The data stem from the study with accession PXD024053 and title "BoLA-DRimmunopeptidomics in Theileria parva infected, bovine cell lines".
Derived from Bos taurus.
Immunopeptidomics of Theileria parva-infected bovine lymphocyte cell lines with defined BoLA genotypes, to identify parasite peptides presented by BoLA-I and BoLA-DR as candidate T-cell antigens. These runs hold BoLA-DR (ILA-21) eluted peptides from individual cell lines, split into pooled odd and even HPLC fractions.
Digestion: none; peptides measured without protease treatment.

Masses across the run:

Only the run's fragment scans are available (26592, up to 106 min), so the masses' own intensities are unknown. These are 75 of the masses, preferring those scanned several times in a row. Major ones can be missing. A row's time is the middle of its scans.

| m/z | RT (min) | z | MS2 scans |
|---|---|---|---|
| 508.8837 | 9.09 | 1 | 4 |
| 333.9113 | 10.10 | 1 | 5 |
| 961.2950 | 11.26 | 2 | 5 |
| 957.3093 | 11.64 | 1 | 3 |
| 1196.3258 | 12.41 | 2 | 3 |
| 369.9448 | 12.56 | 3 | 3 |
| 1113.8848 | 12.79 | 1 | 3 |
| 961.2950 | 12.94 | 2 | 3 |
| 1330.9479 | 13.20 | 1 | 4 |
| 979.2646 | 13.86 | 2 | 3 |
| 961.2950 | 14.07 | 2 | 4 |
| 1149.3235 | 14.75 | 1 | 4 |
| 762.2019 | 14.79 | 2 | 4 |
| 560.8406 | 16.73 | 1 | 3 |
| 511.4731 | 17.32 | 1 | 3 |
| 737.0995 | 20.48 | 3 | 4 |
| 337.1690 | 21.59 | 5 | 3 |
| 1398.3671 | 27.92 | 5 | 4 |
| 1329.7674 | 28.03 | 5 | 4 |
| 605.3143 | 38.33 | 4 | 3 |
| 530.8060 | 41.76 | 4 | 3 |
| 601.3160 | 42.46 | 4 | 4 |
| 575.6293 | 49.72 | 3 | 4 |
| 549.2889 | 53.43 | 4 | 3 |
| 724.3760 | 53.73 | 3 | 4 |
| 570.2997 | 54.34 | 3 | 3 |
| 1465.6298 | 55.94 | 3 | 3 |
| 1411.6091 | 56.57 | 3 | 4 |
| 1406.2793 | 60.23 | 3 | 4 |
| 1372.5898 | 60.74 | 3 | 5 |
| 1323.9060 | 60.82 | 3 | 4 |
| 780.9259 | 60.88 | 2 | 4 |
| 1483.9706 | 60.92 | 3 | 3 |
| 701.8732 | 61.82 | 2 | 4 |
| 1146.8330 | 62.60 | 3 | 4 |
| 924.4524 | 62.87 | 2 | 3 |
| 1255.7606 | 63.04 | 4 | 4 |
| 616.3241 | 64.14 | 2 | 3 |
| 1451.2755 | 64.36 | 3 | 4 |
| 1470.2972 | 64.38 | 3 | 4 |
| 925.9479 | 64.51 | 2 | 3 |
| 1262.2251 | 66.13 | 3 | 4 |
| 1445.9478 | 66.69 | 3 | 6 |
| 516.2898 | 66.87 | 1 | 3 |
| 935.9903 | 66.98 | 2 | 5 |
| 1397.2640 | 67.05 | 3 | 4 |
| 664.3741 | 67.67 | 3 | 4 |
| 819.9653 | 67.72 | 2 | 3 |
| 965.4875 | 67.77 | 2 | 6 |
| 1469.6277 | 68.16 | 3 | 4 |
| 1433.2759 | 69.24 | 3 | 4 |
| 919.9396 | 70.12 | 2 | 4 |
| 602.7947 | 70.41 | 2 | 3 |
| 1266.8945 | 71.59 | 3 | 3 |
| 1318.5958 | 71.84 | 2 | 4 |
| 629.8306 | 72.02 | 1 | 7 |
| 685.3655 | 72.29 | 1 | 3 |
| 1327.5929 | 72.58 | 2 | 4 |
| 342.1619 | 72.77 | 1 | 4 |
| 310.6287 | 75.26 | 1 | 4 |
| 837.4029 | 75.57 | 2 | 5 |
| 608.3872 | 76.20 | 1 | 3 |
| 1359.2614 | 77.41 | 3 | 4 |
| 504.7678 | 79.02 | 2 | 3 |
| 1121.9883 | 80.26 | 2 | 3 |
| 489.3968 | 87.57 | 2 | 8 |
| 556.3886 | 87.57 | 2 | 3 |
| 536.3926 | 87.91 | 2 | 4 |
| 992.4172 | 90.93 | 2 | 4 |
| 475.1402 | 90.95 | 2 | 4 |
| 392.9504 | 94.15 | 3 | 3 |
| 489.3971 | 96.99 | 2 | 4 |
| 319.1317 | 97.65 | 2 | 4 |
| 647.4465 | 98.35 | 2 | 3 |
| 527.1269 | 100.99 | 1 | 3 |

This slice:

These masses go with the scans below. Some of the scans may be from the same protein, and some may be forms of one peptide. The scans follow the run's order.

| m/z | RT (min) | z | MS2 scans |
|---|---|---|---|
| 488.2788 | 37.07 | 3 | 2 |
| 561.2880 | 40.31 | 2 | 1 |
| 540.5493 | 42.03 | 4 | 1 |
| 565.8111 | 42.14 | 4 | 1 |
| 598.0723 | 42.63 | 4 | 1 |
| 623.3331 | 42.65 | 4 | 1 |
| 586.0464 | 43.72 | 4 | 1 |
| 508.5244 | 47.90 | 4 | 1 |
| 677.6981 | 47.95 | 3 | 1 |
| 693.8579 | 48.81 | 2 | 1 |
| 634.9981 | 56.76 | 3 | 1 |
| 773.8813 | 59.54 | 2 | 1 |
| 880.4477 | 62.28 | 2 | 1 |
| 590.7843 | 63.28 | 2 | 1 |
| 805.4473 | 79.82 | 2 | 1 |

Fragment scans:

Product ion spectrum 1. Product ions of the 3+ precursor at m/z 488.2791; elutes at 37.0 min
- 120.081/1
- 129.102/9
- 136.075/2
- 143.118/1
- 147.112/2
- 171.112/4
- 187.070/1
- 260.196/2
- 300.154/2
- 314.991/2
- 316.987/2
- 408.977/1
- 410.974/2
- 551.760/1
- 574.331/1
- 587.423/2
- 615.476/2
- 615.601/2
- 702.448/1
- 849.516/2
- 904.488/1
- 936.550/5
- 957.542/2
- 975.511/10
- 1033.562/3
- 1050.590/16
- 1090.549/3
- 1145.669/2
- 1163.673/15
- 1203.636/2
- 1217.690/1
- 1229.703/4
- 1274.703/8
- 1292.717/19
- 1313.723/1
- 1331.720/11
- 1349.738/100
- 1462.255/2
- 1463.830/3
What each peak is:
147.11  y1 +K
260.20  y2 +L
587.42  y5 +KAK
702.45  y6 +D
849.52  y7 +F
936.55  y8 +S
1050.59  y9 +N
1163.67  y10 +I
1292.72  y11 +E
1349.74  y12 +G
171.11  b2 +LG
300.15  b3 +E
1203.64  b11
129.10  y1-H2O
1033.56  y9-NH3
1145.67  y10-H2O
1274.70  y11-H2O
1331.72  y12-H2O
143.12  a2
187.07  int. GE
120.08  immonium F
Peptide candidates:
- LGEINSFDKAKLK (0.99)
Protein: Thymosin beta-10 (TMSB10, P21752)

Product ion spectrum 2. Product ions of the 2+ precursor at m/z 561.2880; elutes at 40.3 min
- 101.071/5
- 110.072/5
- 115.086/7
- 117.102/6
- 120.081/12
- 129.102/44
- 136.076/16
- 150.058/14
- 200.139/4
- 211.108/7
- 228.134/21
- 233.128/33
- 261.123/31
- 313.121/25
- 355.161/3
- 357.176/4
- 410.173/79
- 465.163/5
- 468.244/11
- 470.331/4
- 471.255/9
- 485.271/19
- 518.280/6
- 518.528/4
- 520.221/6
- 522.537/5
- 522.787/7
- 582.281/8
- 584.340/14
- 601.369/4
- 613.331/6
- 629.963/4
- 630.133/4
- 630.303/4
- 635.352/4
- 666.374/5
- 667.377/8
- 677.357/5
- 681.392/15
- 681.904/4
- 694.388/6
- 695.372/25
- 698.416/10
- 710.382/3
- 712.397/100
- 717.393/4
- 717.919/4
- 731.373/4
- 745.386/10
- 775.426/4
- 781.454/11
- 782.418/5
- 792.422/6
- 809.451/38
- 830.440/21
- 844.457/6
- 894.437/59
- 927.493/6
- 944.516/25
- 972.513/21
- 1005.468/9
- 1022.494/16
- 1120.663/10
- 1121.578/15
What each peak is: none
Peptide candidates: no reliable match

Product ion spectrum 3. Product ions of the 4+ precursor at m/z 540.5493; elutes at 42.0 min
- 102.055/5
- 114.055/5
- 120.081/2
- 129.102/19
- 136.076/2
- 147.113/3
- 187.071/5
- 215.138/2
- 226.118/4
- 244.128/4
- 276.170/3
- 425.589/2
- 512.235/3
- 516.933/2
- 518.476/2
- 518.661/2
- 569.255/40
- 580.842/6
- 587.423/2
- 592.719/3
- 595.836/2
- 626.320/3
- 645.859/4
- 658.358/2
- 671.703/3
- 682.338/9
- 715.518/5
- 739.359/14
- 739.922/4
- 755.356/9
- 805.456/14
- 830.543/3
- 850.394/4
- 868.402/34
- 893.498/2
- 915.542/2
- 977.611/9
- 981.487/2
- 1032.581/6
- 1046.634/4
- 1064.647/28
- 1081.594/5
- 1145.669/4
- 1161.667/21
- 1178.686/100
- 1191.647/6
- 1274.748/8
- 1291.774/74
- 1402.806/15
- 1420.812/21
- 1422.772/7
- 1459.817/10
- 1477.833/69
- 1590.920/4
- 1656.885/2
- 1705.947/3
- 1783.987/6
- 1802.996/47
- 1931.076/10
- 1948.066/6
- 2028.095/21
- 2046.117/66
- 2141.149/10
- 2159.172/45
What each peak is:
147.11  y1 +K
587.42  y5
715.52  y6 +K
830.54  y7 +D
977.61  y8 +F
1064.65  y9 +S
1178.69  y10 +N
1291.77  y11 +I
1420.81  y12 +E
1477.83  y13 +G
1590.92  y14 +L
1705.95  y15 +D
1803.00  y16 +P
1931.08  y17 +K
2046.12  y18 +D
114.06  b1 +(+42.01)-A
569.26  b5
682.34  b6 +L
739.36  b7 +G
868.40  b8 +E
981.49  b9 +I
129.10  y1-H2O
1046.63  y9-H2O
1161.67  y10-NH3
580.84  y10-H2O++
1274.75  y11-NH3
1402.81  y12-H2O
1459.82  y13-H2O
2028.10  y18-H2O
850.39  b8-H2O
2159.17  precursor
187.07  int. GE
244.13  int. DK
512.24  int. PDLGE
102.06  immonium E
120.08  immonium F
Peptide candidates:
- (+42.01)-ADKPDLGEINSFDKAKLKK (0.99)
Protein: Thymosin beta-10 (TMSB10, P21752)

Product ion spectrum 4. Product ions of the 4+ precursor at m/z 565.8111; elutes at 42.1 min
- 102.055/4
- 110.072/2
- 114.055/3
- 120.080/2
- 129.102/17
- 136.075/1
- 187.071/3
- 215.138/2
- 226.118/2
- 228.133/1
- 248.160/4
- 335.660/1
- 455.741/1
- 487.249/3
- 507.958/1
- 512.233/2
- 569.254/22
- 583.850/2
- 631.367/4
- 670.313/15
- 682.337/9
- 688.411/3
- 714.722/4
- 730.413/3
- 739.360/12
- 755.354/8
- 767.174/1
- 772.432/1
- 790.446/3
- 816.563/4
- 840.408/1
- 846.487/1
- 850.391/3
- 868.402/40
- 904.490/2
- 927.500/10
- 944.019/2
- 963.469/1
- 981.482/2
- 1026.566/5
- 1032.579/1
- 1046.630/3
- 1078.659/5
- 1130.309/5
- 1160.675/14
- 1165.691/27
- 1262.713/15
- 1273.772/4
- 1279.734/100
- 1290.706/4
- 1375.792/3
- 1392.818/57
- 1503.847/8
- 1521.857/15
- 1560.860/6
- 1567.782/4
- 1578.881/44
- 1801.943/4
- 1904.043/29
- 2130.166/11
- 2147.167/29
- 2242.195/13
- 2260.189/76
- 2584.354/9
Relative to scan 3, the neutral mass is about 101.05 Da heavier. Shared peaks include scan 3's b1, b5, b6, b7, b8 and b9. Shifted by that mass: scan 3's y1 to 248.16 (y2 here), y6 to 816.56 (y7 here), y8 to 1078.66 (y9 here), y9 to 1165.69 (y10 here), y10 to 1279.73 (y11 here).
What each peak is:
248.16  y2 +KT
816.56  y7
1078.66  y9 +FD
1165.69  y10 +S
1279.73  y11 +N
1392.82  y12 +I
1521.86  y13 +E
507.96  y13+++
1578.88  y14 +G
846.49  y15++ +L
1904.04  y17 +PD
2147.17  y19 +DK
114.06  b1 +(+42.01)-A
569.25  b5
682.34  b6 +L
739.36  b7 +G
868.40  b8 +E
981.48  b9 +I
102.06  y1-H2O
1262.71  y11-NH3
631.37  y11-H2O++
1375.79  y12-NH3
1503.85  y13-H2O
1560.86  y14-H2O
944.02  y17-NH3++
850.39  b8-H2O
963.47  b9-H2O
840.41  a8
187.07  int. GE
228.13  int. IN
512.23  int. PDLGE
120.08  immonium F
Peptide candidates:
- (+42.01)-ADKPDLGEINSFDKAKLKKT (0.99)
Protein: Thymosin beta-10 (TMSB10, P21752)

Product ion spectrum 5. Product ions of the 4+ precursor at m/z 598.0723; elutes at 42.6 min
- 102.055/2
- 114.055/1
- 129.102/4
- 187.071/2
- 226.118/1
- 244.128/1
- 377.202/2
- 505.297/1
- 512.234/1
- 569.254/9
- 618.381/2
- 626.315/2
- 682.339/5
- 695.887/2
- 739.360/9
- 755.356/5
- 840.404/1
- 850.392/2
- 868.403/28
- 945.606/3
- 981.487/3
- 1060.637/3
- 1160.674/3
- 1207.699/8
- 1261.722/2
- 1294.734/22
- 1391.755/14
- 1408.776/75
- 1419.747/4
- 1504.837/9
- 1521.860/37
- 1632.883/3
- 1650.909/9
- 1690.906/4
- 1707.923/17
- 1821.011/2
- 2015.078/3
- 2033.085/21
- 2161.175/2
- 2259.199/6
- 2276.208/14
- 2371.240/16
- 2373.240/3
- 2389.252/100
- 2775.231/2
Compared with scan 4, this peptide measures about 129.04 Da heavier. Recurring here: that scan's b1, b5, b6, b7, b8 and b9. Moved by the same mass: that scan's y2 to 377.20 (y3 here), y7 to 945.61 (y8 here), y9 to 1207.70 (y10 here), y10 to 1294.73 (y11 here), y11 to 1408.78 (y12 here).
What each peak is:
377.20  y3 +KTE
505.30  y4 +K
618.38  y5 +L
945.61  y8 +KAK
1060.64  y9 +D
1207.70  y10 +F
1294.73  y11 +S
1408.78  y12 +N
1521.86  y13 +I
1650.91  y14 +E
1707.92  y15 +G
1821.01  y16 +L
2033.09  y18 +PD
2161.18  y19 +K
2276.21  y20 +D
114.06  b1 +(+42.01)-A
569.25  b5
682.34  b6 +L
739.36  b7 +G
868.40  b8 +E
981.49  b9 +I
1391.76  y12-NH3
695.89  y12-H2O++
1504.84  y13-NH3
1632.88  y14-H2O
1690.91  y15-NH3
2015.08  y18-H2O
2259.20  y20-NH3
850.39  b8-H2O
840.40  a8
2389.25  precursor
187.07  int. GE
244.13  int. DK
512.23  int. PDLGE
102.06  immonium E
Peptide candidates:
- (+42.01)-ADKPDLGEINSFDKAKLKKTE (0.99)
Protein: Thymosin beta-10 (TMSB10, P21752)

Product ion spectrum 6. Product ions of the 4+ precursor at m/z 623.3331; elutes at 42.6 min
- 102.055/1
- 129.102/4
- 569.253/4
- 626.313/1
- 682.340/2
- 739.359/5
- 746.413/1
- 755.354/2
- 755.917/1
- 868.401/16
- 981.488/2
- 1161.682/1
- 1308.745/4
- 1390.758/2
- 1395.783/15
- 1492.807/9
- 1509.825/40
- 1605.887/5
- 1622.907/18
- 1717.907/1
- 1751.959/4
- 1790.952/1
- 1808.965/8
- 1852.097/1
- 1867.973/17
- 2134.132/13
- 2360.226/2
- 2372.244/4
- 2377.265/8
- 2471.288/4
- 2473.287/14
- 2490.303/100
Relative to scan 5, the neutral mass is about 101.04 Da heavier. Recurring here: scan 5's b5, b6, b7, b8 and b9. Shifted by that mass: scan 5's y9 to 1161.68 (y10 here), y10 to 1308.75 (y11 here), y11 to 1395.78 (y12 here), y12 to 1509.83 (y13 here), y13 to 1622.91 (y14 here).
What each peak is:
1161.68  y10
1308.75  y11 +F
1395.78  y12 +S
1509.83  y13 +N
1622.91  y14 +I
1751.96  y15 +E
1808.97  y16 +G
2134.13  y19 +PDL
2377.27  y21 +DK
569.25  b5
682.34  b6 +L
739.36  b7 +G
868.40  b8 +E
981.49  b9 +I
102.06  y1-H2O
1492.81  y13-NH3
746.41  y13-H2O++
1605.89  y14-NH3
1790.95  y16-H2O
2360.23  y21-NH3
2490.30  precursor
Peptide candidates:
- (+42.01)-ADKPDLGEINSFDKAKLKKTET (0.90)
Protein: Thymosin beta-10 (TMSB10, P21752)

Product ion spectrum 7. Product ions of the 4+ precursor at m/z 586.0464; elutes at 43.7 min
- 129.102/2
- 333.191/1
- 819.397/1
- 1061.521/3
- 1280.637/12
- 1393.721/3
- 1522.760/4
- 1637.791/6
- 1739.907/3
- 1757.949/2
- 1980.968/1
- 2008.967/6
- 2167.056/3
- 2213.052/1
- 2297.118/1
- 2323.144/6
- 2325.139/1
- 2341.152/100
What each peak is:
333.19  y2 +WK
819.40  y6
1061.52  y8 +LE
1280.64  b11
1393.72  b12 +L
1522.76  b13 +E
1637.79  b14 +D
2008.97  b17 +KNE
129.10  y1-H2O
1980.97  a17
2341.15  precursor
Peptide candidates:
- YSRGRLTVMTDLEDKNEWK (0.90)
Protein: LMAN2 protein (LMAN2, A6QP36)

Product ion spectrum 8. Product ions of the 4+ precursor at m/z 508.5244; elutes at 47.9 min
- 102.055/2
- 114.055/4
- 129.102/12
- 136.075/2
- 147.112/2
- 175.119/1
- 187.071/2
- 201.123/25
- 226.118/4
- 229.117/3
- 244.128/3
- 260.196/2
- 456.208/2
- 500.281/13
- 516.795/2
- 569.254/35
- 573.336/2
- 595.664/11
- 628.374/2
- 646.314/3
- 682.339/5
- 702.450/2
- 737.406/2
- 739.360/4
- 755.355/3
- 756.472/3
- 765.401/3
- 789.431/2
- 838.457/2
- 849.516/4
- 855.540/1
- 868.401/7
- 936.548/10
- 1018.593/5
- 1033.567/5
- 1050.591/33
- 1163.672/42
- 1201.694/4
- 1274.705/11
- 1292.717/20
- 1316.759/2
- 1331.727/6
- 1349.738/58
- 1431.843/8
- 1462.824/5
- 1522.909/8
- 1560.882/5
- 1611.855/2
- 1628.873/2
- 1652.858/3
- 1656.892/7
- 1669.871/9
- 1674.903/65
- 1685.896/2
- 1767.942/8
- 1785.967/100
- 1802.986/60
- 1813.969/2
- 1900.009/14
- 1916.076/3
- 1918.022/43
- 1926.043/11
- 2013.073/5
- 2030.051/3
Against scan 3, this peptide measures about 128.10 Da lighter. The peaks in common include that scan's b1, b5, b6, b7, b8 and y1. Shifted by that mass: that scan's y7 to 702.45 (y6 here), y8 to 849.52 (y7 here), y9 to 936.55 (y8 here), y10 to 1050.59 (y9 here), y11 to 1163.67 (y10 here).
What each peak is:
147.11  y1 +K
260.20  y2 +L
702.45  y6
849.52  y7 +F
936.55  y8 +S
1050.59  y9 +N
1163.67  y10 +I
1292.72  y11 +E
1349.74  y12 +G
1462.82  y13 +L
789.43  y14++ +D
1674.90  y15 +P
1802.99  y16 +K
1918.02  y17 +D
114.06  b1 +(+42.01)-A
569.25  b5
682.34  b6 +L
739.36  b7 +G
868.40  b8 +E
129.10  y1-H2O
1033.57  y9-NH3
516.80  y9-H2O++
573.34  y10-H2O++
1274.71  y11-H2O
1331.73  y12-H2O
1656.89  y15-H2O
1785.97  y16-NH3
1900.01  y17-H2O
187.07  int. GE
201.12  int. DL-CO
229.12  int. DL
244.13  int. DK
456.21  int. DKPD
102.06  immonium E
Peptide candidates:
- (+42.01)-ADKPDLGEINSFDKAKLK (0.98)
Protein: Thymosin beta-10 (TMSB10, P21752)

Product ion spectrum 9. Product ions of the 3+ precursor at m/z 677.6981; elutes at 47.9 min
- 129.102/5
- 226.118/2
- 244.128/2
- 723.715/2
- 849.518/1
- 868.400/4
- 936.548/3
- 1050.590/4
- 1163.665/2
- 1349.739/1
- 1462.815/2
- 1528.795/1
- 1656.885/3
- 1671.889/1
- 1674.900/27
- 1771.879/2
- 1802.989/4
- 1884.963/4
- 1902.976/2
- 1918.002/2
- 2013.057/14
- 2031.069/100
The same neutral mass as scan 8, at another charge and at about the same time. Shared peaks include scan 8's y8, y9, y10, y12, y13, y15, y16 and y17.
What each peak is:
849.52  y7
936.55  y8 +S
1050.59  y9 +N
1163.67  y10 +I
1349.74  y12 +GE
1462.82  y13 +L
1674.90  y15 +PD
1802.99  y16 +K
1918.00  y17 +D
868.40  b8
1771.88  b16
1884.96  b17 +L
129.10  y1-H2O
1656.89  y15-H2O
2031.07  precursor
Peptide candidates:
- (+42.01)-ADKPDLGEINSFDKAKLK (0.99)
Protein: Thymosin beta-10 (TMSB10, P21752)

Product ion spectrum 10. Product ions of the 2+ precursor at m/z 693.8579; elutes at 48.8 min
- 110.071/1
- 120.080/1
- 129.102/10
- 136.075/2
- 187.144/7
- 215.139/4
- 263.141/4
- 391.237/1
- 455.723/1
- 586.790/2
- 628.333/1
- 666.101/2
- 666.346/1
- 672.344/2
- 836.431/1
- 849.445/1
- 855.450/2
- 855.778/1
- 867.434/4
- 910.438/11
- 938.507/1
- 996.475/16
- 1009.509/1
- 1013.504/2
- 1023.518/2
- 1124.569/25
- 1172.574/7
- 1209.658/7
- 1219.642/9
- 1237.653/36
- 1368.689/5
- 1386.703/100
What each peak is:
263.14  y2 +IM
391.24  y3 +K
1009.51  y8
1172.57  y9 +Y
586.79  y9++
215.14  b2 +TL
867.43  b7
996.48  b8 +E
1124.57  b9 +K
1237.65  b10 +I
1219.64  b10-H2O
187.14  a2
1209.66  a10
1386.70  precursor
120.08  immonium F
136.08  immonium Y
Peptide candidates:
- TLYERGFEKIM (0.95)
Protein: Transmembrane protein 214 (TMEM214, A4FV45)

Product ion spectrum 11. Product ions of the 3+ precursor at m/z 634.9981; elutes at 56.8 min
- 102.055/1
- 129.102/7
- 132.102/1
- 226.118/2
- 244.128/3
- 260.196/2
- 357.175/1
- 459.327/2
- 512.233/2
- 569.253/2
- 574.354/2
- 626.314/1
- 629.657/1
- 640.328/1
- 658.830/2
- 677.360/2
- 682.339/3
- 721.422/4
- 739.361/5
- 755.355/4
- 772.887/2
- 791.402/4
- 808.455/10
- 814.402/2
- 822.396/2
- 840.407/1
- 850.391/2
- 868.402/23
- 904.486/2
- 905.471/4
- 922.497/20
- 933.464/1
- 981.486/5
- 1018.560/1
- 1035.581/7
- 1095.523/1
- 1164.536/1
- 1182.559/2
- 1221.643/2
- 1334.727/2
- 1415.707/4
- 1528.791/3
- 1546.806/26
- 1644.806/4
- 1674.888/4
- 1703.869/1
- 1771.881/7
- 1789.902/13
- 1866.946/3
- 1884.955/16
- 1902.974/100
Relative to scan 8, this peptide measures about 128.10 Da lighter. Shared peaks include that scan's b5, b6, b7 and b8. Moved by the same mass: scan 8's y2 to 132.10 (y1 here), y6 to 574.35 (y5 here), y7 to 721.42 (y6 here), y8 to 808.46 (y7 here), y9 to 922.50 (y8 here).
What each peak is:
132.10  y1 +L
260.20  y2 +K
459.33  y4 +KA
574.35  y5 +D
721.42  y6 +F
808.46  y7 +S
922.50  y8 +N
1035.58  y9 +I
1221.64  y11 +GE
1334.73  y12 +L
1546.81  y14 +PD
1674.89  y15 +K
357.18  b3 +(+42.01)-ADK
569.25  b5 +PD
682.34  b6 +L
739.36  b7 +G
868.40  b8 +E
981.49  b9 +I
1095.52  b10 +N
1182.56  b11 +S
822.40  b15++
1771.88  b16 +K
904.49  y8-H2O
905.47  y8-NH3
1018.56  y9-NH3
1528.79  y14-H2O
850.39  b8-H2O
840.41  a8
1902.97  precursor
244.13  int. DK
512.23  int. PDLGE
102.06  immonium E
Peptide candidates:
- (+42.01)-ADKPDLGEINSFDKAKL (0.99)
Protein: Thymosin beta-10 (TMSB10, P21752)

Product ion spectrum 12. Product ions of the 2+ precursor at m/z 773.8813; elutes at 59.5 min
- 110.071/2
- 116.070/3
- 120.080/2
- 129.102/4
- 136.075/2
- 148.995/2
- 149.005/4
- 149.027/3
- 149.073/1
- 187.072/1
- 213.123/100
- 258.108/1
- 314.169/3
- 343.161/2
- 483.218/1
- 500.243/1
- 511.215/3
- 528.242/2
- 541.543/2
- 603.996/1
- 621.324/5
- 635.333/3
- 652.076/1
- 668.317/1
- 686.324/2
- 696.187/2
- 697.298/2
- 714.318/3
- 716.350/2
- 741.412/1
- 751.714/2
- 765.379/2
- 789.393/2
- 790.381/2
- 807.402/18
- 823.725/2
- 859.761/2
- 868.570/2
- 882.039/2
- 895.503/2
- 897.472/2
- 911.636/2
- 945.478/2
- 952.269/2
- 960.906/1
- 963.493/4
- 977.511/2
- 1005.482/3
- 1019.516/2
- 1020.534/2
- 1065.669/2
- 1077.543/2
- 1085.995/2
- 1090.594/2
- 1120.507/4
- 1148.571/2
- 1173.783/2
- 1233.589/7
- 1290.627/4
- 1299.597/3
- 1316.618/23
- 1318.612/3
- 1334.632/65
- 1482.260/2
What each peak is:
116.07  y1 +P
213.12  y2 +P
314.17  y3 +T
1019.52  y8
187.07  b2 +GE
258.11  b3 +A
528.24  b6 +NGV
714.32  b7 +W
1005.48  b9 +KY
1120.51  b10 +D
1233.59  b11 +L
1334.63  b12 +T
716.35  b13++ +P
511.22  b6-NH3
697.30  b7-NH3
1316.62  b12-H2O
500.24  a6
686.32  a7
136.08  immonium Y
Peptide candidates:
- GEANGVWKYDLTPP (0.99)
Protein: Transmembrane protein 214 (TMEM214, A4FV45)

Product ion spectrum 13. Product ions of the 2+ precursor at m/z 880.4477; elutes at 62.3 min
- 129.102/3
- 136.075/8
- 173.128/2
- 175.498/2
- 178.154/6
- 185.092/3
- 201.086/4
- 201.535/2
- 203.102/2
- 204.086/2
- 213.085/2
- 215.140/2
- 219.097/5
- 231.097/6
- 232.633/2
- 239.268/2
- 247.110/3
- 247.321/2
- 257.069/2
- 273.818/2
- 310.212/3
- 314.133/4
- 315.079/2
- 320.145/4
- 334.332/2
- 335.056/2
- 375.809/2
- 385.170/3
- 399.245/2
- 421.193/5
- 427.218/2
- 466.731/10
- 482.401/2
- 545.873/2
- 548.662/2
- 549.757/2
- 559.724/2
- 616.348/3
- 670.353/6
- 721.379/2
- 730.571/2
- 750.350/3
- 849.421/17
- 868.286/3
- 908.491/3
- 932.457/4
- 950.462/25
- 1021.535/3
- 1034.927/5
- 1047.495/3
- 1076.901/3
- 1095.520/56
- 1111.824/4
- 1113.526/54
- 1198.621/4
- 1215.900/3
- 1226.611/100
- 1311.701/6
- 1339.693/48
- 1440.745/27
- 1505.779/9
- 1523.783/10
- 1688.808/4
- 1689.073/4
What each peak is:
219.10  y2 +EA
320.15  y3 +T
421.19  y4 +T
750.35  b7
849.42  b8 +V
950.46  b9 +T
1113.53  b10 +Y
1226.61  b11 +L
1339.69  b12 +I
670.35  b12++
1440.75  b13 +T
201.09  y2-H2O
932.46  b9-H2O
466.73  b9-H2O++
1095.52  b10-H2O
1523.78  b14-H2O
1198.62  a11
1311.70  a12
185.09  int. TT-H2O
203.10  int. TT
213.09  int. TE-H2O
215.14  int. IT
231.10  int. TE
136.08  immonium Y
Peptide candidates:
- RGASNTYVTYLITTEA (0.99)
Protein: Receptor-type tyrosine-protein phosphatase eta (PTPRJ, A0A3Q1M6K1)

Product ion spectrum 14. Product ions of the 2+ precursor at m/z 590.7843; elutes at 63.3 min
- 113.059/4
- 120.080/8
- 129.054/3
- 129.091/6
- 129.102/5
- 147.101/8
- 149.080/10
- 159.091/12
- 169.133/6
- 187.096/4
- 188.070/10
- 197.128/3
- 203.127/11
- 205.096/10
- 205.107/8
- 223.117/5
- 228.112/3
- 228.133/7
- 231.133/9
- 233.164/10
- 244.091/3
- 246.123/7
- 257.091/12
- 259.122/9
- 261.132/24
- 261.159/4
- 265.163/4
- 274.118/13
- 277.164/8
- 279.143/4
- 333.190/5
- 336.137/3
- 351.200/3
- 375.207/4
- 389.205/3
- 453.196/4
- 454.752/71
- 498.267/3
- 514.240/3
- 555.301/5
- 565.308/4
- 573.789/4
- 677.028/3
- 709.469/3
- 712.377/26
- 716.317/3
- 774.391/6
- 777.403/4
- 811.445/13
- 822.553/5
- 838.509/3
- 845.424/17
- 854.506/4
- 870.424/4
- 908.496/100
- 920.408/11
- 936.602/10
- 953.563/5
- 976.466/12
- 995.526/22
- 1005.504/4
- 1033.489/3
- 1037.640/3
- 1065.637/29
What each peak is:
205.10  y1 +W
336.14  y2 +M
920.41  y7
1033.49  y8 +L
261.16  b2 +FL
774.39  b6
845.42  b7 +A
976.47  b8 +M
233.16  a2
120.08  immonium F
159.09  immonium W
Peptide candidates:
- FLYNHVAMW (0.85)
Protein: Leucine--tRNA ligase, cytoplasmic (LARS1, A0A3S5ZPT9)

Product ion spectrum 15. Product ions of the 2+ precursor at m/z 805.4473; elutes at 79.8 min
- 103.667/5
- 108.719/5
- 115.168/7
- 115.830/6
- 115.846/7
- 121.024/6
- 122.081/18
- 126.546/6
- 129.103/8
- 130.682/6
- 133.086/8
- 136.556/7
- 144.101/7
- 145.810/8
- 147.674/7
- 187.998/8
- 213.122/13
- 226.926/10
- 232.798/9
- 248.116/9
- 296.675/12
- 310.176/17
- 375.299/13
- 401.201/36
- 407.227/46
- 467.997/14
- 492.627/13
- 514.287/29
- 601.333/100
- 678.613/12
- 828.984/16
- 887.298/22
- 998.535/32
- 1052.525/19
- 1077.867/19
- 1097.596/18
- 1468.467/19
What each peak is:
213.12  y2 +PP
310.18  y3 +P
407.23  y4 +P
601.33  y6 +PP
401.20  b4
514.29  b5 +I
Peptide candidates:
- DSVVIVPEGLPPPPPP (0.90)
Protein: Proline, glutamate and leucine rich protein 1 (PELP1, E1BDV5)

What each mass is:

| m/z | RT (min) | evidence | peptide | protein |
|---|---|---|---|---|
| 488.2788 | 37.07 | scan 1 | LGEINSFDKAKLK | TMSB10 |
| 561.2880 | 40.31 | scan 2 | unassigned | - |
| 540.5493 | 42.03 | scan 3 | (+42.01)-ADKPDLGEINSFDKAKLKK | TMSB10 |
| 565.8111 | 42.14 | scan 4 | (+42.01)-ADKPDLGEINSFDKAKLKKT | TMSB10 |
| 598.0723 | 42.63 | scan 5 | (+42.01)-ADKPDLGEINSFDKAKLKKTE | TMSB10 |
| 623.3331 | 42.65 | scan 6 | (+42.01)-ADKPDLGEINSFDKAKLKKTET | TMSB10 |
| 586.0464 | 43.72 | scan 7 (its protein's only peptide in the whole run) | YSRGRLTVMTDLEDKNEWK | LMAN2 (rests on one peptide) |
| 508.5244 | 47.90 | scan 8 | (+42.01)-ADKPDLGEINSFDKAKLK | TMSB10 |
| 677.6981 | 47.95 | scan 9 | (+42.01)-ADKPDLGEINSFDKAKLK | TMSB10 |
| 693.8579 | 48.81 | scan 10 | TLYERGFEKIM | TMEM214 |
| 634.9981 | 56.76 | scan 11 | (+42.01)-ADKPDLGEINSFDKAKL | TMSB10 |
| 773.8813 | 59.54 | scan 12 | GEANGVWKYDLTPP | TMEM214 |
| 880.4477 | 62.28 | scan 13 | RGASNTYVTYLITTEA | PTPRJ |
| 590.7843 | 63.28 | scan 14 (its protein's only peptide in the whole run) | FLYNHVAMW | LARS1 (rests on one peptide) |
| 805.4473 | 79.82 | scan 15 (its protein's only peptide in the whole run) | DSVVIVPEGLPPPPPP | PELP1 (rests on one peptide) |

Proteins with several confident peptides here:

- Scans 1, 3, 4, 5, 6, 8, 9 and 11: 7 peptides of Thymosin beta-10 (TMSB10, P21752). These scans cover residues 2-23 of its 42 residues.
- Scans 10 and 12: 2 peptides of Transmembrane protein 214 (TMEM214, A4FV45). These scans cover residues 37-50 and 56-66 of its 687 residues.